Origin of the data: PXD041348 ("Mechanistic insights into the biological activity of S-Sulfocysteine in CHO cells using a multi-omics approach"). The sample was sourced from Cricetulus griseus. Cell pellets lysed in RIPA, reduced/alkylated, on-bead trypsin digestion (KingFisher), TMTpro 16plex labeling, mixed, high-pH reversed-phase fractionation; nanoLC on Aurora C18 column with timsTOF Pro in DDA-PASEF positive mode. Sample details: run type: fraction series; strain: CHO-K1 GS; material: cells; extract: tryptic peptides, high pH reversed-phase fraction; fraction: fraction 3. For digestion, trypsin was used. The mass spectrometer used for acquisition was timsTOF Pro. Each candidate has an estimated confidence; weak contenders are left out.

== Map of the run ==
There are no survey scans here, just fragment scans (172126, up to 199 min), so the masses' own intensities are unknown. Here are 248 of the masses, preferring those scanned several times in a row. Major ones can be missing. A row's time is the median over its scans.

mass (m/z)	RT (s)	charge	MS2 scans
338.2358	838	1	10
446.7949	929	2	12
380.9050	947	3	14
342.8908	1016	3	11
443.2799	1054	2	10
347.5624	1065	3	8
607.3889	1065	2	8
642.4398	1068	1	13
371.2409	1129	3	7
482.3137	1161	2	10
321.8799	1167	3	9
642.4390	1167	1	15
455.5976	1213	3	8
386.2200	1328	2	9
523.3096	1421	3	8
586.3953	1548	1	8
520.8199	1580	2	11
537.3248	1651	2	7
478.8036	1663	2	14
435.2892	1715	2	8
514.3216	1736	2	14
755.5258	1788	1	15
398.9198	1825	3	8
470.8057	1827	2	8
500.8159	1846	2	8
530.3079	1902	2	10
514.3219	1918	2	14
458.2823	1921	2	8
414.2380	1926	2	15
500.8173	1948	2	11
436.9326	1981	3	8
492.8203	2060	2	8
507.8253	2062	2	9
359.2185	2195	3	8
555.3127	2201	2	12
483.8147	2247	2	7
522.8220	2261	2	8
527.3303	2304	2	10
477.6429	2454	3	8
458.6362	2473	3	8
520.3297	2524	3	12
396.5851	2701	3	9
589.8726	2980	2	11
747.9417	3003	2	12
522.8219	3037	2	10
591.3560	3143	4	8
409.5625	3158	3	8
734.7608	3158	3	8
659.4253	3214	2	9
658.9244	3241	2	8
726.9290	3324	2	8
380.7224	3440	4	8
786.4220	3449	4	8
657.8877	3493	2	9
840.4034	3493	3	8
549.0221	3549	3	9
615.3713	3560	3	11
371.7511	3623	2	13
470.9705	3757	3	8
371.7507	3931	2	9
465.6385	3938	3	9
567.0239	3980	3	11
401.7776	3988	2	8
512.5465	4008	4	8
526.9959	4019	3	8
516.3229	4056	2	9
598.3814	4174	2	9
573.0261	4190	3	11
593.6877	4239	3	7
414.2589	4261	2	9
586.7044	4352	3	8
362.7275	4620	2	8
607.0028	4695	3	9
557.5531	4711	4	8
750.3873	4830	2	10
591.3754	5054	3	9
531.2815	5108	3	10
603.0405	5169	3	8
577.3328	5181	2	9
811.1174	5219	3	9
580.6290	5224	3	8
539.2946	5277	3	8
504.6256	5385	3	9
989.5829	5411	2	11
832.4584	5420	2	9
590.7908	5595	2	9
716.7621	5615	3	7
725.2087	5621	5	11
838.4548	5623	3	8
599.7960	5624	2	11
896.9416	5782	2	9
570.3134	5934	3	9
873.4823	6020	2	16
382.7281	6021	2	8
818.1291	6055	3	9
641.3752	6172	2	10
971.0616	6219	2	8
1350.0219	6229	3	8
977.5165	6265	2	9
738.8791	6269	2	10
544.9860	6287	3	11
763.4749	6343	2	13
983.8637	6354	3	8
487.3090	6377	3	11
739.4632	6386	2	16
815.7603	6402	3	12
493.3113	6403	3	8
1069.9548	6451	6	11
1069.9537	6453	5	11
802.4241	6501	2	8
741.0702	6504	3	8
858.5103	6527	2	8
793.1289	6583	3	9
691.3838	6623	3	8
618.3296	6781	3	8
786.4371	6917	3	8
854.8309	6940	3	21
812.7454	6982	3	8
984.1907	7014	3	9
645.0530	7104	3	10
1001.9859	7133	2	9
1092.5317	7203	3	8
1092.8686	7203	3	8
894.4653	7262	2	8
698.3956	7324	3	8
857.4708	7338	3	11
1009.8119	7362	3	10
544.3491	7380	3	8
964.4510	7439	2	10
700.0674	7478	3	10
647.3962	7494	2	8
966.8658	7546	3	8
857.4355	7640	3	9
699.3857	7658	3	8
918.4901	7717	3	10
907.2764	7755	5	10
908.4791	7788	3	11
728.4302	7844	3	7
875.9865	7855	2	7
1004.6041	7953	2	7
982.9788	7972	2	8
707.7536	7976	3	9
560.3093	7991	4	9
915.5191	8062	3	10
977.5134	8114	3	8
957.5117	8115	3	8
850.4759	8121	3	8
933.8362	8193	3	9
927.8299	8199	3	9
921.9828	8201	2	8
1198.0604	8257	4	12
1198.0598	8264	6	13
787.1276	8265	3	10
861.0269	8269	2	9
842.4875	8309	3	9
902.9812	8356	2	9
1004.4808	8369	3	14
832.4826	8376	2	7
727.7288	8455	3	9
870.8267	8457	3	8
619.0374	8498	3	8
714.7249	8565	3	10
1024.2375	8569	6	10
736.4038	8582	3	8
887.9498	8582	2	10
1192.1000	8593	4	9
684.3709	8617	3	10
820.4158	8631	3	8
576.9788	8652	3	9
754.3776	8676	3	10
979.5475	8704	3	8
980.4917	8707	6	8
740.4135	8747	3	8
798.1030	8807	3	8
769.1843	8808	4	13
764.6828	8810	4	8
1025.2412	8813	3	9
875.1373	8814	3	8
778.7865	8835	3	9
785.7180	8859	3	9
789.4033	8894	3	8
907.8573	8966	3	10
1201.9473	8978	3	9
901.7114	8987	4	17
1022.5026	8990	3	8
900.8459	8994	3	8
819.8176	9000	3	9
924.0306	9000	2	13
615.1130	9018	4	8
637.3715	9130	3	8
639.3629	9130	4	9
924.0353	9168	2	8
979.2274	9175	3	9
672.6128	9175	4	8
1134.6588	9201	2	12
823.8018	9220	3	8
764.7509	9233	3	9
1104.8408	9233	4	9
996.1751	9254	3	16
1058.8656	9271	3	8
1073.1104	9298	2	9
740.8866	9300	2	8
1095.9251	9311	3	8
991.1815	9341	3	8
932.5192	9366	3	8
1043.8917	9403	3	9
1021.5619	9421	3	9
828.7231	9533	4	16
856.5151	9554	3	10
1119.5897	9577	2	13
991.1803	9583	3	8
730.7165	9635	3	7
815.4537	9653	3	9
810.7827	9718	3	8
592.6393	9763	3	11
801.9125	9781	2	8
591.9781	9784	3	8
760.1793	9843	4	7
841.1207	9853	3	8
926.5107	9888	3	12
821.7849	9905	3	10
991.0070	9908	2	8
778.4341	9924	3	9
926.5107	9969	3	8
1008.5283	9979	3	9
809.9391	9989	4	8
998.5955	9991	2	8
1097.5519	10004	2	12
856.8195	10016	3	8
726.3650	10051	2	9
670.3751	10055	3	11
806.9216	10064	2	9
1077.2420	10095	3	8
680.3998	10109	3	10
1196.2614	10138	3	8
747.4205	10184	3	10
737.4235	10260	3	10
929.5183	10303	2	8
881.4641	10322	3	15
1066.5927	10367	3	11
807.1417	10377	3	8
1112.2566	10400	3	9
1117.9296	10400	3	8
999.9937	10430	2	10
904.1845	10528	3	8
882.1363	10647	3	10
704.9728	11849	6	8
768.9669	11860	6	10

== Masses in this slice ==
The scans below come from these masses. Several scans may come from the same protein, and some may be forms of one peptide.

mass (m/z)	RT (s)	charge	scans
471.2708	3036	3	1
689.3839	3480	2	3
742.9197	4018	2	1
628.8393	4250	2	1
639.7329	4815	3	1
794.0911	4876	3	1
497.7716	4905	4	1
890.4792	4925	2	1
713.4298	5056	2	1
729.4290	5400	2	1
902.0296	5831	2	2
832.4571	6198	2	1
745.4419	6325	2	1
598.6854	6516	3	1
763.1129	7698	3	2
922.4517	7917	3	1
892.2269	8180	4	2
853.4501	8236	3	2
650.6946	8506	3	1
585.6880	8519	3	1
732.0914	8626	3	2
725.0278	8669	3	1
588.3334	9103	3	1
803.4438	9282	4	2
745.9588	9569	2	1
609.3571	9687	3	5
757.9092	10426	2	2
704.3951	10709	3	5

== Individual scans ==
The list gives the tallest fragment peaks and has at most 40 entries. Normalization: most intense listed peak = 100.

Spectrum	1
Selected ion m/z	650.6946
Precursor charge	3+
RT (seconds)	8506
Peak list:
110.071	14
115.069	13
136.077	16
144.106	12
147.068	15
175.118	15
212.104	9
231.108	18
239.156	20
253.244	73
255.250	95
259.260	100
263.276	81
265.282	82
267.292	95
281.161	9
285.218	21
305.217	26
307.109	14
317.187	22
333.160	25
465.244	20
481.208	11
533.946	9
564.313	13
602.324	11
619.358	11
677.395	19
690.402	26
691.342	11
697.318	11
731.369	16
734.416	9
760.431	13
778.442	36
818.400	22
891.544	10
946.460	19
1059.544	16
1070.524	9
Labelled peaks: {"y1": 175.12, "b1": 465.24, "b2": 564.31, "y5": 602.32, "b3": 677.40, "y6": 731.37, "y13-H2O^2": 734.42, "b4-H2O": 760.43, "b4": 778.44, "y7": 818.40, "y8": 946.46, "y9": 1059.54}
What it could be: {"(tmtpro)-C(cam)VLTLLQSEEQAVR": "high, 99%"}

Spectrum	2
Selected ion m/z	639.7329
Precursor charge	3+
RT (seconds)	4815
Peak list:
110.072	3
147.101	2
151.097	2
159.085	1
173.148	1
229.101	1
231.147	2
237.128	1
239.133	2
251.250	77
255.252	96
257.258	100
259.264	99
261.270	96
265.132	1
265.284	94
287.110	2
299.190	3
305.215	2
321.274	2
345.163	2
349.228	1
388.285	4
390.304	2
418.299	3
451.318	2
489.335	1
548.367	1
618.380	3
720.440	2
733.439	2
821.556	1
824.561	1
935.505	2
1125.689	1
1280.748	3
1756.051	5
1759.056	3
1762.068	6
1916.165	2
Labelled peaks: {"cleaved tag": 305.22, "a1": 390.30, "b1": 418.30, "y1": 451.32, "b2": 489.34, "b3": 618.38, "b6": 935.51}
What it could be: {"(tmtpro)-LAETTDK(tmtpro)VK(tmtpro)": "fairly high, 90%"}

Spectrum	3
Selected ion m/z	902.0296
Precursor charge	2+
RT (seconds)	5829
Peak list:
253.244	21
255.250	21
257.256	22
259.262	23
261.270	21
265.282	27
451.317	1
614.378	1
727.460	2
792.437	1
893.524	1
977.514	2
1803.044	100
Labelled peaks: {"y1": 451.32, "y2": 614.38, "y3": 727.46, "prec-NH3^2": 893.52, "b6": 977.51, "prec": 1803.04}
What it could be: {"(tmtpro)-IQESSQVLYK(tmtpro)": "fairly high, 90%"}

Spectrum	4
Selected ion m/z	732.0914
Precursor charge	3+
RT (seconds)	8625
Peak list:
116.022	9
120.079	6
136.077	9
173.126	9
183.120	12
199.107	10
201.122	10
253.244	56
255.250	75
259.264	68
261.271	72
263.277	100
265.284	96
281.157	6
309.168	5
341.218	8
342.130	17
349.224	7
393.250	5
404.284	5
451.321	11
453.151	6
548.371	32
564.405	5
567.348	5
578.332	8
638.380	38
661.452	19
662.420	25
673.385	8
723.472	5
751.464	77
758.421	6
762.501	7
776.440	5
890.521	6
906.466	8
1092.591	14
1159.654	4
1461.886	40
Labelled peaks: {"immonium Y": 136.08, "int. PED": 342.13, "b1": 404.28, "y1": 451.32, "y2": 548.37, "b2": 567.35, "b3": 638.38, "y3": 662.42, "a4": 723.47, "b4": 751.46, "y5": 890.52, "b7": 1092.59}
What it could be: {"(tmtpro)-VYALPEDLVEVNPK(tmtpro)": "high, 99%"}

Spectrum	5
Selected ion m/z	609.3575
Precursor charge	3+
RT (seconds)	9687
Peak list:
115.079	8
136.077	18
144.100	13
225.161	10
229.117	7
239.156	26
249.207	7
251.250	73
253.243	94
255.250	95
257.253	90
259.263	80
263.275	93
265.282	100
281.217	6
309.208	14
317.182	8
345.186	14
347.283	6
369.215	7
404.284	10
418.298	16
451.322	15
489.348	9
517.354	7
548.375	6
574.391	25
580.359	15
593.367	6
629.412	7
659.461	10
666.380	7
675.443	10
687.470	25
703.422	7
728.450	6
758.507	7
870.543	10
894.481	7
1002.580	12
Labelled peaks: {"b1": 404.28, "y1": 451.32, "b3": 574.39, "y2": 580.36, "y3-H2O": 675.44, "b4": 687.47, "b5": 758.51, "b7": 1002.58}
What it could be: {"(tmtpro)-VIGLAEDMLEK(tmtpro)": "fairly high, 90%"}

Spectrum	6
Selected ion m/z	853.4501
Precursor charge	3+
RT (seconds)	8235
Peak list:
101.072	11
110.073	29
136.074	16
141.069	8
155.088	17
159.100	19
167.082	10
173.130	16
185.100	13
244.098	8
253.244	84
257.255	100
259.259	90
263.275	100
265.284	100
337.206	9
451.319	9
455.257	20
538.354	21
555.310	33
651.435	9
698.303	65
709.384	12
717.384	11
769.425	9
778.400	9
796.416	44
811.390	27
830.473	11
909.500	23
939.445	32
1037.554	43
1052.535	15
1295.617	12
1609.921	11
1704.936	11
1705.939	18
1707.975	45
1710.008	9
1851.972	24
Labelled peaks: {"immonium Q": 101.07, "immonium H": 110.07, "immonium Y": 136.07, "b2": 555.31, "y5": 698.30, "b4": 709.38, "b5-H2O": 778.40, "b5": 796.42, "y6": 811.39, "b6": 909.50, "y7": 939.45, "b7": 1037.55, "y8": 1052.54, "y10": 1295.62}
What it could be: {"(tmtpro)-YSPGSLQILDQLQLPEHC(cam)R": "high, 99%"}

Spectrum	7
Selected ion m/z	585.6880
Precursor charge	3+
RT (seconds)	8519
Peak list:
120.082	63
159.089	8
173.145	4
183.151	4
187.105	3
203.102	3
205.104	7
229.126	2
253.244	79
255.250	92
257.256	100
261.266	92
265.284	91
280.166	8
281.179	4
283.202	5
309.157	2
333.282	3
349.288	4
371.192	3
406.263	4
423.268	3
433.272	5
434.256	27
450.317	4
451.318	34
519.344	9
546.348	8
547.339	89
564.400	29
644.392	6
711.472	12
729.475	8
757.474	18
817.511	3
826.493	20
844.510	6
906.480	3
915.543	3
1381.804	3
Labelled peaks: {"immonium F": 120.08, "a1": 406.26, "b1": 434.26, "y1": 451.32, "a2": 519.34, "b2": 547.34, "y2": 564.40, "b3": 644.39, "y3": 711.47, "a4": 729.48, "b4": 757.47, "b5-H2O": 826.49, "b5": 844.51, "b6": 915.54}
What it could be: {"(tmtpro)-ELPLSAEFLK(tmtpro)": "high, 99%"}

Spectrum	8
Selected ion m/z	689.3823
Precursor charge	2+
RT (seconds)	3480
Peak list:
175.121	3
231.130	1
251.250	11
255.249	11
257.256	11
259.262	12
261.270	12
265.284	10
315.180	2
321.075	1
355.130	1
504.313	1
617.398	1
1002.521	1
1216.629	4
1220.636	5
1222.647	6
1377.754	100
Labelled peaks: {"y1": 175.12, "b2": 504.31, "b3": 617.40, "y8": 1002.52, "prec": 1377.75}
What it could be: {"(tmtpro)-AQLAVC(cam)QQR": "fairly high, 90%"}

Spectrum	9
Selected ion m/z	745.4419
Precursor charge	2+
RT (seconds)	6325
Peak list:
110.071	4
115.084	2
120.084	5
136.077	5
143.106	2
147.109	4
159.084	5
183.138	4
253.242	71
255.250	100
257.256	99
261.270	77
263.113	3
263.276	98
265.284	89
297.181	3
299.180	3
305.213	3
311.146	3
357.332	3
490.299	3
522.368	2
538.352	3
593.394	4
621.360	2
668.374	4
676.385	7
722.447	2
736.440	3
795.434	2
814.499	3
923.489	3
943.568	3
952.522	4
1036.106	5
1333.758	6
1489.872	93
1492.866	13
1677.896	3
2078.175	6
Labelled peaks: -
What it could be: no reliable match

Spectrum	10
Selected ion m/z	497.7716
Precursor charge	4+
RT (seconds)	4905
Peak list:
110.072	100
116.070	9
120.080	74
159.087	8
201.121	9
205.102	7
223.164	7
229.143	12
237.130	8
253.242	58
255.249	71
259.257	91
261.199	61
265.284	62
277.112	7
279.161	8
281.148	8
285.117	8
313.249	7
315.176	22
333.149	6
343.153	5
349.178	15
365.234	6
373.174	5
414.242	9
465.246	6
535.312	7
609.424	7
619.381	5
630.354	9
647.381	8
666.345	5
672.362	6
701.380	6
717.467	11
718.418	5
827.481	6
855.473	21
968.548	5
Labelled peaks: {"immonium H": 110.07, "immonium F": 120.08, "a3": 619.38, "b3-NH3": 630.35, "b3": 647.38, "b4-NH3": 701.38, "b4": 718.42, "a5": 827.48, "b5": 855.47, "b6": 968.55}
What it could be: {"(tmtpro)-RGEAHLAVNDFDLAR": "fairly high, 90%"}

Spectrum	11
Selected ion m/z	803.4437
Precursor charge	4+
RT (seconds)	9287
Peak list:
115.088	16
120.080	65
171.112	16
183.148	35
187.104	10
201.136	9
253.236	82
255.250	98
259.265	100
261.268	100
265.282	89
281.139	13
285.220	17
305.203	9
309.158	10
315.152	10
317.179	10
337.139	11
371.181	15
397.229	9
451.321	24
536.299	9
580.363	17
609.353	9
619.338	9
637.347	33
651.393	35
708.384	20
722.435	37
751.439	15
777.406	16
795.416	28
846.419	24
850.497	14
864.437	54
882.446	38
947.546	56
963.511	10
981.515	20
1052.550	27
Labelled peaks: {"immonium F": 120.08, "int. VA": 171.11, "y1": 451.32, "b3": 536.30, "y2": 580.36, "a4": 609.35, "b4-H2O": 619.34, "b4": 637.35, "y3": 651.39, "b5": 708.38, "y4": 722.44, "b6-H2O": 777.41, "b6": 795.42, "y5": 850.50, "b7-H2O": 864.44, "b7": 882.45, "y6": 947.55, "b8-H2O": 963.51, "b8": 981.52, "b9": 1052.55}
What it could be: {"(tmtpro)-SSGTASSVAFTPLQGLEIVNPQAAEK(tmtpro)": "high, 99%"}

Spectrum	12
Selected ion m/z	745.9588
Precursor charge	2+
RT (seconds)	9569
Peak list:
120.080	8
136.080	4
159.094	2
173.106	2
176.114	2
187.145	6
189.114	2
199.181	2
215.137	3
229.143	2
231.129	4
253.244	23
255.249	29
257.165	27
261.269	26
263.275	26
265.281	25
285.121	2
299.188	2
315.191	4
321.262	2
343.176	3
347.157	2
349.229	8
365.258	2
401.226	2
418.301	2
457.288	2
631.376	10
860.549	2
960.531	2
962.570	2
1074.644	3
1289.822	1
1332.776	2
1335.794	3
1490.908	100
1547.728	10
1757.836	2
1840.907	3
Labelled peaks: {"b1": 418.30, "y5": 631.38, "b5": 860.55, "y8": 960.53, "prec": 1490.91}
What it could be: {"(tmtpro)-LLTLDTLLER": "fairly high, 90%"}

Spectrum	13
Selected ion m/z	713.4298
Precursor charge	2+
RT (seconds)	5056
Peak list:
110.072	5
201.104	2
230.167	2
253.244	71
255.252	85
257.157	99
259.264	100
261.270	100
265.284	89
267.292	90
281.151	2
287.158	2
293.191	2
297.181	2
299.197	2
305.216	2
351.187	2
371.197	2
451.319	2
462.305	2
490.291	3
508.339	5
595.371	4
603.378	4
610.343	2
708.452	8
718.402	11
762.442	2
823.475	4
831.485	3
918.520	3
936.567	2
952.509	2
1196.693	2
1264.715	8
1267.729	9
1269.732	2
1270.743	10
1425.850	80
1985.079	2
Labelled peaks: {"y1": 451.32, "a2": 462.31, "b2": 490.29, "y2": 508.34, "y3": 595.37, "b3": 603.38, "y4": 708.45, "b4": 718.40, "y5": 823.48, "b5": 831.49, "b6": 918.52, "y6": 936.57, "prec": 1425.85}
What it could be: {"(tmtpro)-GQLDLSGK(tmtpro)": "fairly high, 90%"}

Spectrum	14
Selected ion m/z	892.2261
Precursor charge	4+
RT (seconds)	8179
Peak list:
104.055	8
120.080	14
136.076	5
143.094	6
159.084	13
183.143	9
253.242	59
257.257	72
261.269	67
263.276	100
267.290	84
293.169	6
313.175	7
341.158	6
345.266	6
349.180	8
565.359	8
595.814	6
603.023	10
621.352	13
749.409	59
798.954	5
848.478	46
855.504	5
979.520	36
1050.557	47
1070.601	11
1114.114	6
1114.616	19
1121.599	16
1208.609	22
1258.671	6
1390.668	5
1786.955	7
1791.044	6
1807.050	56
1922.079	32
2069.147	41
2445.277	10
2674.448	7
Labelled peaks: {"immonium M": 104.06, "immonium F": 120.08, "y2": 565.36, "y10^3": 603.02, "b3": 621.35, "b4": 749.41, "y8^2": 798.95, "b5": 848.48, "y9^2": 855.50, "b6": 979.52, "b7": 1050.56, "y13^2": 1070.60, "y14^2": 1114.11, "b8": 1121.60, "b18^2": 1258.67, "y10": 1807.05, "y11": 1922.08, "y12": 2069.15, "y16": 2445.28}
What it could be: {"(tmtpro)-QSTQVMAASMSAFDPLK(tmtpro)NQDEINK(tmtpro)": "high, 99%"}

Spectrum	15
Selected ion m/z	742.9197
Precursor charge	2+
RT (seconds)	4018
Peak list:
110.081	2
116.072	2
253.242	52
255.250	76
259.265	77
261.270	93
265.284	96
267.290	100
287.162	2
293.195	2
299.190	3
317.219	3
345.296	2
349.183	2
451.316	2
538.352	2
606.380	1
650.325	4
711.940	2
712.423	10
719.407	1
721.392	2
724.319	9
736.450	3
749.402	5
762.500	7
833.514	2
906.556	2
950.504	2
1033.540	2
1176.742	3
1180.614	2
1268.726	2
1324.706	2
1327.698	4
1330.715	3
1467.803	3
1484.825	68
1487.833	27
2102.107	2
Labelled peaks: {"y1": 451.32, "b3": 650.33, "a4": 721.39, "y4": 736.45, "b4": 749.40, "y6": 906.56}
What it could be: {"(tmtpro)-C(cam)NAVGEVK(tmtpro)": "fairly high, 90%"}

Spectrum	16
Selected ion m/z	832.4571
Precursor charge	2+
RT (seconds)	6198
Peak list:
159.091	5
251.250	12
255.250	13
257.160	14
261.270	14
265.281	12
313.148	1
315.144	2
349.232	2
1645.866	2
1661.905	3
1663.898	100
Labelled peaks: {"immonium W": 159.09, "y2-NH3": 257.16, "prec": 1663.90}
What it could be: {"(tmtpro)-GISAENSWQIVR": "low, 60%"}

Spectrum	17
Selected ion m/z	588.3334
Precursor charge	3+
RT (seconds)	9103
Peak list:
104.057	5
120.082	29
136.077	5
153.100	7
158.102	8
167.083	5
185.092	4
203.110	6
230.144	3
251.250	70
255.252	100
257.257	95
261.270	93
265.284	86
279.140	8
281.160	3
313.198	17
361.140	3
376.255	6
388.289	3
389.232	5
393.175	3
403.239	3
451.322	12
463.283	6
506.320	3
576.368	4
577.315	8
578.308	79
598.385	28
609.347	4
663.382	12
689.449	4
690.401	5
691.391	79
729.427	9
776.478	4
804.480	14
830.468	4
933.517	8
Labelled peaks: {"immonium F": 120.08, "b1": 376.26, "y1": 451.32, "b2": 463.28, "b3": 578.31, "y2": 598.39, "b4": 691.39, "y3": 729.43, "a5": 776.48, "b5": 804.48, "y4": 830.47, "b6": 933.52}
What it could be: {"(tmtpro)-ASDLLETMFK(tmtpro)": "high, 99%"}

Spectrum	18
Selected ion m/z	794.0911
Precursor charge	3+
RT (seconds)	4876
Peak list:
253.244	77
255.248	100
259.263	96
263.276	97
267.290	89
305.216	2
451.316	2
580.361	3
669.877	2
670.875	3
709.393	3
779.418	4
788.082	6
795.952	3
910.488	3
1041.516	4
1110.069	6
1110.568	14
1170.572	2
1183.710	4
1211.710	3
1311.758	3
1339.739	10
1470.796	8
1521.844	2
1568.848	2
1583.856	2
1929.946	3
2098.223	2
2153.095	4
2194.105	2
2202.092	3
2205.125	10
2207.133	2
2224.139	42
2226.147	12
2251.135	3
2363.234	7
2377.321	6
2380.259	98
Labelled peaks: {"cleaved tag": 305.22, "y1": 451.32, "y2": 580.36, "y3": 709.39, "y4-NH3": 779.42, "prec-H2O^3": 788.08, "y5": 910.49, "y6": 1041.52, "y7": 1170.57, "a6": 1311.76, "b6": 1339.74, "b7": 1470.80, "b11": 1929.95, "prec": 2380.26}
What it could be: {"(tmtpro)-AK(tmtpro)ESWEMNSEEK(tmtpro)": "fairly high, 90%"}

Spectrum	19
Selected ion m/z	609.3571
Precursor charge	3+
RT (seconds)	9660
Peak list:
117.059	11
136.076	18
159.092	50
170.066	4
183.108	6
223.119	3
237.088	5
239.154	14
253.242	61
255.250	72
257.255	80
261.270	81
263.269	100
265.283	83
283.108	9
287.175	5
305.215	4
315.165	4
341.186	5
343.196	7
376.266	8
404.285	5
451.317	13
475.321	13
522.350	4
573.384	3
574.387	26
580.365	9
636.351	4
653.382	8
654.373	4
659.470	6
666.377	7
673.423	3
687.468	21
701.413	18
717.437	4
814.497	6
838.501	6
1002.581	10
The same precursor as scan 5 and at about the same time. Recurring here: that scan's b1, b3, b4, b7, y1 and y2.
Labelled peaks: {"cleaved tag": 305.22, "b1": 404.29, "y1": 451.32, "b3": 574.39, "y2": 580.37, "b4": 687.47, "b7": 1002.58}
What it could be: {"(tmtpro)-VIGLAEDMLEK(tmtpro)": "fairly high, 90%"}

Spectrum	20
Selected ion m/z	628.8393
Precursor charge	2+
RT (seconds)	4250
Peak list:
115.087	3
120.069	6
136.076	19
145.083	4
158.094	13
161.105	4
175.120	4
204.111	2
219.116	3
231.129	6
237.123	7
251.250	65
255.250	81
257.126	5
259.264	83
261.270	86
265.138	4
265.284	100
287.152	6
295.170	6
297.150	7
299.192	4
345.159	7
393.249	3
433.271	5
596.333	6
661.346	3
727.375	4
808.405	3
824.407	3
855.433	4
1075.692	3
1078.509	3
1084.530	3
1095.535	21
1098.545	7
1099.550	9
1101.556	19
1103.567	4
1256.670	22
Labelled peaks: {"immonium Y": 136.08, "y1-NH3": 158.09, "y1": 175.12, "b1": 433.27, "b2": 596.33, "y6": 661.35, "b3": 727.38, "y7": 824.41, "b4": 855.43, "prec": 1256.67}
What it could be: {"(tmtpro)-QYMQLGGR": "fairly high, 90%"}

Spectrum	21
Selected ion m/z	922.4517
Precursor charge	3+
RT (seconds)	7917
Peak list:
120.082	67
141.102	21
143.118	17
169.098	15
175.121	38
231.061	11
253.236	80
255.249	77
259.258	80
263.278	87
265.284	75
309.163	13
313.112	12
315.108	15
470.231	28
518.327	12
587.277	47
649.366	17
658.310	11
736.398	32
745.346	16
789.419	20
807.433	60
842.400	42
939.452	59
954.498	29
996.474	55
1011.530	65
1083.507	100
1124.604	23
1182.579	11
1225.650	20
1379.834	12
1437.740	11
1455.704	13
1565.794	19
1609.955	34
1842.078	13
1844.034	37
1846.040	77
Labelled peaks: {"immonium F": 120.08, "int. AP-CO": 141.10, "int. AP": 169.10, "y1": 175.12, "int. DD": 231.06, "y9^2": 470.23, "b2": 518.33, "y5": 587.28, "b3": 649.37, "y6": 658.31, "b4": 736.40, "y7": 745.35, "b5-H2O": 789.42, "b5": 807.43, "y8": 842.40, "y9": 939.45, "b6": 954.50, "y10": 996.47, "b7": 1011.53, "y11": 1083.51, "b8": 1124.60, "y12": 1182.58, "b9": 1225.65, "b11": 1455.70}
What it could be: {"(tmtpro)-NVMSAFGLTDDQVSGPPSAPAEDR": "high, 99%"}

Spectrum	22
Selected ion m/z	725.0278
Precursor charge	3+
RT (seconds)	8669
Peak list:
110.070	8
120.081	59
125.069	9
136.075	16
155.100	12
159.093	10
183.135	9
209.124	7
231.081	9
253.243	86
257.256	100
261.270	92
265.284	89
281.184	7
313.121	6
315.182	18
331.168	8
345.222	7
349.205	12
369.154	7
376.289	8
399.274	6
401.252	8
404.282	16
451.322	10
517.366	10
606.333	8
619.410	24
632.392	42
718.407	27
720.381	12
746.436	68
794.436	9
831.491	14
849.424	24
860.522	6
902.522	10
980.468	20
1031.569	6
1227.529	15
Labelled peaks: {"immonium F": 120.08, "y3": 345.22, "a1": 376.29, "b1": 404.28, "b2": 517.37, "y5": 606.33, "b3": 632.39, "y6": 720.38, "b4": 746.44, "y7": 849.42, "y8": 980.47, "y10": 1227.53}
What it could be: {"(tmtpro)-VIDNISSC(cam)MENFNLGR": "high, 99%"}

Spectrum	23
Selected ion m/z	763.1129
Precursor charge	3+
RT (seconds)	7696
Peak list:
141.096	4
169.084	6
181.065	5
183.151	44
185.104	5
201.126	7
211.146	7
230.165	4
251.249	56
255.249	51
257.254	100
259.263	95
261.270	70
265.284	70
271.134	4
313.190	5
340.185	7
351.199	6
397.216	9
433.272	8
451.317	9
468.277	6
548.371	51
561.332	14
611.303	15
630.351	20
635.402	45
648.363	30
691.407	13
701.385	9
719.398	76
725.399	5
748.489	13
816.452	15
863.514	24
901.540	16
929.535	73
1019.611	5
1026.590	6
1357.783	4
Labelled peaks: {"int. PLE": 340.19, "b2": 433.27, "y1": 451.32, "y2": 548.37, "b3": 561.33, "int. PLEGVD": 611.30, "b4-H2O": 630.35, "y3": 635.40, "b4": 648.36, "a5": 691.41, "b5-H2O": 701.39, "b5": 719.40, "y4": 748.49, "b6": 816.45, "y5": 863.51, "a7": 901.54, "b7": 929.54, "y7": 1019.61, "b8": 1026.59}
What it could be: {"(tmtpro)-GAQSAPLPLEGVDISPK(tmtpro)": "high, 99%"}

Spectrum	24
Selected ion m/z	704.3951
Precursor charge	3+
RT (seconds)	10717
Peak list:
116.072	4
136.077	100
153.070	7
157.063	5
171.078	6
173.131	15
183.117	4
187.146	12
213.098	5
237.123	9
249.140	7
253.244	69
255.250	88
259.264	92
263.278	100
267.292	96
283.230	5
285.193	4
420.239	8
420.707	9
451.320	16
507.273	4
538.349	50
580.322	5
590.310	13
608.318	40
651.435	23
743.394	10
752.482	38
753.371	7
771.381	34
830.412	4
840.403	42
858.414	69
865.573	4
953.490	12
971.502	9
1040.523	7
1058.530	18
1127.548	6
Labelled peaks: -
What it could be: no peptide assigned

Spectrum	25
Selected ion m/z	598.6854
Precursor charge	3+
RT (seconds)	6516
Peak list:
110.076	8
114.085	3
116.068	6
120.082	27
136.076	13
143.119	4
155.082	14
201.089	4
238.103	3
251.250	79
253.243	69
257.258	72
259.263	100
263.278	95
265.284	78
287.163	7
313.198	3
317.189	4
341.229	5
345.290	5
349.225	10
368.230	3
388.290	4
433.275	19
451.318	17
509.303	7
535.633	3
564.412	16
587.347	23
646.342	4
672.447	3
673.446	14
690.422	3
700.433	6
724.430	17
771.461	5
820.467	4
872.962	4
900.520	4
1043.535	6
Labelled peaks: {"b1": 433.28, "y1": 451.32, "y2": 564.41, "b3": 587.35, "b4": 700.43, "y3": 724.43, "b5": 771.46, "b6": 900.52}
What it could be: {"(tmtpro)-QPGLAEAVC(cam)LK(tmtpro)": "fairly high, 90%"}

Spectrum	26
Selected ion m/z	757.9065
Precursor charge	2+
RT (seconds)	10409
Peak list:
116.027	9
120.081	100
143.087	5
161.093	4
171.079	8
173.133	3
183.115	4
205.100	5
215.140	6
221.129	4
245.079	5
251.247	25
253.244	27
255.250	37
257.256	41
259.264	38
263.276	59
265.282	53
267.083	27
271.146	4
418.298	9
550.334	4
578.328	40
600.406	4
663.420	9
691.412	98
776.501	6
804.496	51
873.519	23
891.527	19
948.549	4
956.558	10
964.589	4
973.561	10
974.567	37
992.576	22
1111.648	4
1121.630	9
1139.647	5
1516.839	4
Labelled peaks: {"immonium F": 120.08, "y2-H2O": 245.08, "b1": 418.30, "a2": 550.33, "b2": 578.33, "a3": 663.42, "b3": 691.41, "a4": 776.50, "b4": 804.50, "b5-H2O": 873.52, "b5": 891.53, "b6-H2O": 974.57, "b6": 992.58, "a7": 1111.65, "b7-H2O": 1121.63, "b7": 1139.65}
What it could be: {"(tmtpro)-LC(cam)LISTFLED": "high, 99%"}

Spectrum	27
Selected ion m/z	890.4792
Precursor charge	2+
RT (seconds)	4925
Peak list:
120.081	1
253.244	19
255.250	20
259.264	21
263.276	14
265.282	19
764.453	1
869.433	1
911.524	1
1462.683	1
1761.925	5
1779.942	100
Labelled peaks: {"immonium F": 120.08, "y4": 764.45, "b5": 869.43, "y5": 911.52, "prec": 1779.94}
What it could be: {"(tmtpro)-DTNAYFNQAK(tmtpro)": "low, 60%"}

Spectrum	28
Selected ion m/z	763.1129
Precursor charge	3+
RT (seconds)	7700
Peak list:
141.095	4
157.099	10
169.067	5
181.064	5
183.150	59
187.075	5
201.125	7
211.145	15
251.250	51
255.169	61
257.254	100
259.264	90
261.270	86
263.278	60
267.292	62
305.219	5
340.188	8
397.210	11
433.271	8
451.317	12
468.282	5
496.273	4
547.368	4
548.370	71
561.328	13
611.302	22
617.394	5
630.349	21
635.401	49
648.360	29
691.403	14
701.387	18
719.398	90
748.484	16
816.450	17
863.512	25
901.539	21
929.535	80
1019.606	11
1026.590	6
The same precursor as scan 23 and at about the same time. The peaks in common include scan 23's b7, b8, y1, y2, y3, y4, y5 and y7.
Labelled peaks: {"int. PLE": 340.19, "b2": 433.27, "y1": 451.32, "int. PLEGV": 496.27, "y2": 548.37, "b3": 561.33, "int. PLEGVD": 611.30, "y3-H2O": 617.39, "b4-H2O": 630.35, "y3": 635.40, "b4": 648.36, "a5": 691.40, "b5-H2O": 701.39, "b5": 719.40, "y4": 748.48, "b6": 816.45, "y5": 863.51, "a7": 901.54, "b7": 929.54, "y7": 1019.61, "b8": 1026.59}
What it could be: {"(tmtpro)-GAQSAPLPLEGVDISPK(tmtpro)": "high, 99%"}

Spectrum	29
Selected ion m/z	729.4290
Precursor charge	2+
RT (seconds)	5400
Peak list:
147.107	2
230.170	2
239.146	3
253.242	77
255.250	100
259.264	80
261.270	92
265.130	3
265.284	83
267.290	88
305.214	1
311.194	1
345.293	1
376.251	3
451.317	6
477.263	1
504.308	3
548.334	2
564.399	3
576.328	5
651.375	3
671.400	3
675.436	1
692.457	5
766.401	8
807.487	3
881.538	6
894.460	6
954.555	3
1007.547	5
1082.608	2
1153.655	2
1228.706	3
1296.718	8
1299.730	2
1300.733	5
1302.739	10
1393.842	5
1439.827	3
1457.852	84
Labelled peaks: {"cleaved tag": 305.21, "b1": 376.25, "y1": 451.32, "b2": 504.31, "y2": 564.40, "b3": 651.38, "y3-NH3": 675.44, "y3": 692.46, "b4": 766.40, "y4": 807.49, "b5": 894.46, "y5": 954.56, "b6": 1007.55, "y6": 1082.61, "prec": 1457.85}
What it could be: {"(tmtpro)-AQFDQLK(tmtpro)": "low, 55%", "(tmtpro)-AGAFDQLK(tmtpro)": "very low, 35%"}
More than one peptide fits the precursor and some of the fragments.

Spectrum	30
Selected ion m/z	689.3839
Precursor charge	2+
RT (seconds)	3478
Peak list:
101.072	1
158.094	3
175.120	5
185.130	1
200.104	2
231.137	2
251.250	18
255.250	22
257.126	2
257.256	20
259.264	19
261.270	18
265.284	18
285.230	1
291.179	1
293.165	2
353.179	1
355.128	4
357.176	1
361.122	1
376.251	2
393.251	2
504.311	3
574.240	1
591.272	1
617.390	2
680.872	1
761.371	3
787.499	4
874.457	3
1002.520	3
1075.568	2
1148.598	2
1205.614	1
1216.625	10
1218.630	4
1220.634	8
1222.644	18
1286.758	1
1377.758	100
The same precursor as scan 8 and at about the same time. Recurring here: that scan's b2, b3, y1 and y8.
Labelled peaks: {"immonium Q": 101.07, "y1-NH3": 158.09, "y1": 175.12, "b1": 376.25, "b2": 504.31, "y4-NH3": 574.24, "y4": 591.27, "b3": 617.39, "prec-NH3^2": 680.87, "y6": 761.37, "b5": 787.50, "y7": 874.46, "y8": 1002.52, "b7": 1075.57, "prec": 1377.76}
What it could be: {"(tmtpro)-AQLAVC(cam)QQR": "fairly high, 90%"}

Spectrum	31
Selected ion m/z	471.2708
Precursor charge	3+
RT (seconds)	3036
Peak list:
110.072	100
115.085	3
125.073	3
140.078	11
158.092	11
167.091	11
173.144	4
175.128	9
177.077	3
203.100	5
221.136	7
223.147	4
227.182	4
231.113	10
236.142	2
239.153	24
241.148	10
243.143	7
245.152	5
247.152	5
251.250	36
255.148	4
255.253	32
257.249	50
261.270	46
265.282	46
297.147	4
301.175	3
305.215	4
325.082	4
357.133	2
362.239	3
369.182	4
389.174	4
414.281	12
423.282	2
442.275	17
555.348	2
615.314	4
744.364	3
Labelled peaks: {"immonium H": 110.07, "y1-NH3": 158.09, "y2-NH3": 255.15, "cleaved tag": 305.22, "y3-NH3": 369.18, "a1": 414.28, "b1": 442.28, "b2": 555.35, "y5": 615.31, "y6": 744.36}
What it could be: {"(tmtpro)-HLLEQTNPR": "high, 98%"}

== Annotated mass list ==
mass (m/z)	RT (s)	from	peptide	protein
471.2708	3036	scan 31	(tmtpro)-HLLEQTNPR	Mri1
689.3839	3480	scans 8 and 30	(tmtpro)-AQLAVC(cam)QQR	peptidylprolyl isomerase (A0A8C2MV34)
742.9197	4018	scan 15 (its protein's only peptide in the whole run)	(tmtpro)-C(cam)NAVGEVK(tmtpro)	Tgfbr2 (rests on one peptide)
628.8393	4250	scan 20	(tmtpro)-QYMQLGGR	Surf4
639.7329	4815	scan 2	(tmtpro)-LAETTDK(tmtpro)VK(tmtpro)	Ptpn11
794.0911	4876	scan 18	(tmtpro)-AK(tmtpro)ESWEMNSEEK(tmtpro)	peptidylprolyl isomerase (A0A8C2MV34)
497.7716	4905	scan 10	(tmtpro)-RGEAHLAVNDFDLAR	peptidylprolyl isomerase (A0A8C2MV34)
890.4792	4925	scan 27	(tmtpro)-DTNAYFNQAK(tmtpro) (uncertain)	Thada, if the peptide is right
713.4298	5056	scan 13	(tmtpro)-GQLDLSGK(tmtpro)	Tfg
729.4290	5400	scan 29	(tmtpro)-AQFDQLK(tmtpro) (uncertain)	-
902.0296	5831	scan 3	(tmtpro)-IQESSQVLYK(tmtpro)	Thada
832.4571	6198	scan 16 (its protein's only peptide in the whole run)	(tmtpro)-GISAENSWQIVR (uncertain)	PX domain-containing protein kinase-like protein (A0A061IMA2), if the peptide is right (rests on one peptide)
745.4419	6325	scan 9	unknown	-
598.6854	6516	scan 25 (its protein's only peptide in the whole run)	(tmtpro)-QPGLAEAVC(cam)LK(tmtpro)	Rho family-interacting cell polarization regulator 1 (A0A061IAD0) (rests on one peptide)
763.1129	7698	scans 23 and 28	(tmtpro)-GAQSAPLPLEGVDISPK(tmtpro)	peptidylprolyl isomerase (A0A8C2MV34)
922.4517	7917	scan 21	(tmtpro)-NVMSAFGLTDDQVSGPPSAPAEDR	Tfg
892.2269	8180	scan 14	(tmtpro)-QSTQVMAASMSAFDPLK(tmtpro)NQDEINK(tmtpro)	Tfg
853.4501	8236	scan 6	(tmtpro)-YSPGSLQILDQLQLPEHC(cam)R	Mri1
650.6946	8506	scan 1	(tmtpro)-C(cam)VLTLLQSEEQAVR	Thada
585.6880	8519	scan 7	(tmtpro)-ELPLSAEFLK(tmtpro)	Thada
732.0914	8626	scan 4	(tmtpro)-VYALPEDLVEVNPK(tmtpro)	Plastin-2 (G3H8N1)
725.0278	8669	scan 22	(tmtpro)-VIDNISSC(cam)MENFNLGR	Thada
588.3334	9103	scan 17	(tmtpro)-ASDLLETMFK(tmtpro)	Thada
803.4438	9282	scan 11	(tmtpro)-SSGTASSVAFTPLQGLEIVNPQAAEK(tmtpro)	Prpf31
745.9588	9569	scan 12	(tmtpro)-LLTLDTLLER	Thada
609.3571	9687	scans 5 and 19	(tmtpro)-VIGLAEDMLEK(tmtpro)	Mri1
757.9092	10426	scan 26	(tmtpro)-LC(cam)LISTFLED	Surf4
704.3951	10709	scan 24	unknown	-

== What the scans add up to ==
- Scans 1, 3, 7, 12, 17 and 22: 6 peptides of tRNA (32-2'-O)-methyltransferase regulator THADA (Thada, A0A9J7G4P3). These scans cover residues 137-152, 525-534, 715-724, 1584-1593, 1756-1769 and 1935-1944 of its 1995 residues. Scan 27 may belong here too.
- Scans 5, 6, 19 and 31: 3 peptides of Methylthioribose-1-phosphate isomerase (Mri1, G3HCZ4). These scans cover residues 8-26, 125-135 and 150-158 of its 369 residues.
- Scans 8, 10, 18, 23, 28 and 30: 4 peptides of peptidylprolyl isomerase (A0A8C2MV34). These scans cover residues 12-28, 255-266, 359-373 and 391-399 of its 458 residues.
- Scans 13, 14 and 21: 3 peptides of Protein TFG isoform X5 (Tfg, A0A3L7HQN6). These scans cover residues 3-10 and 157-204 of its 398 residues.
- Scans 20 and 26: 2 peptides of Surfeit locus protein 4 (Surf4, A0A8C2N094). These scans cover residues 31-40 and 155-162 of its 269 residues.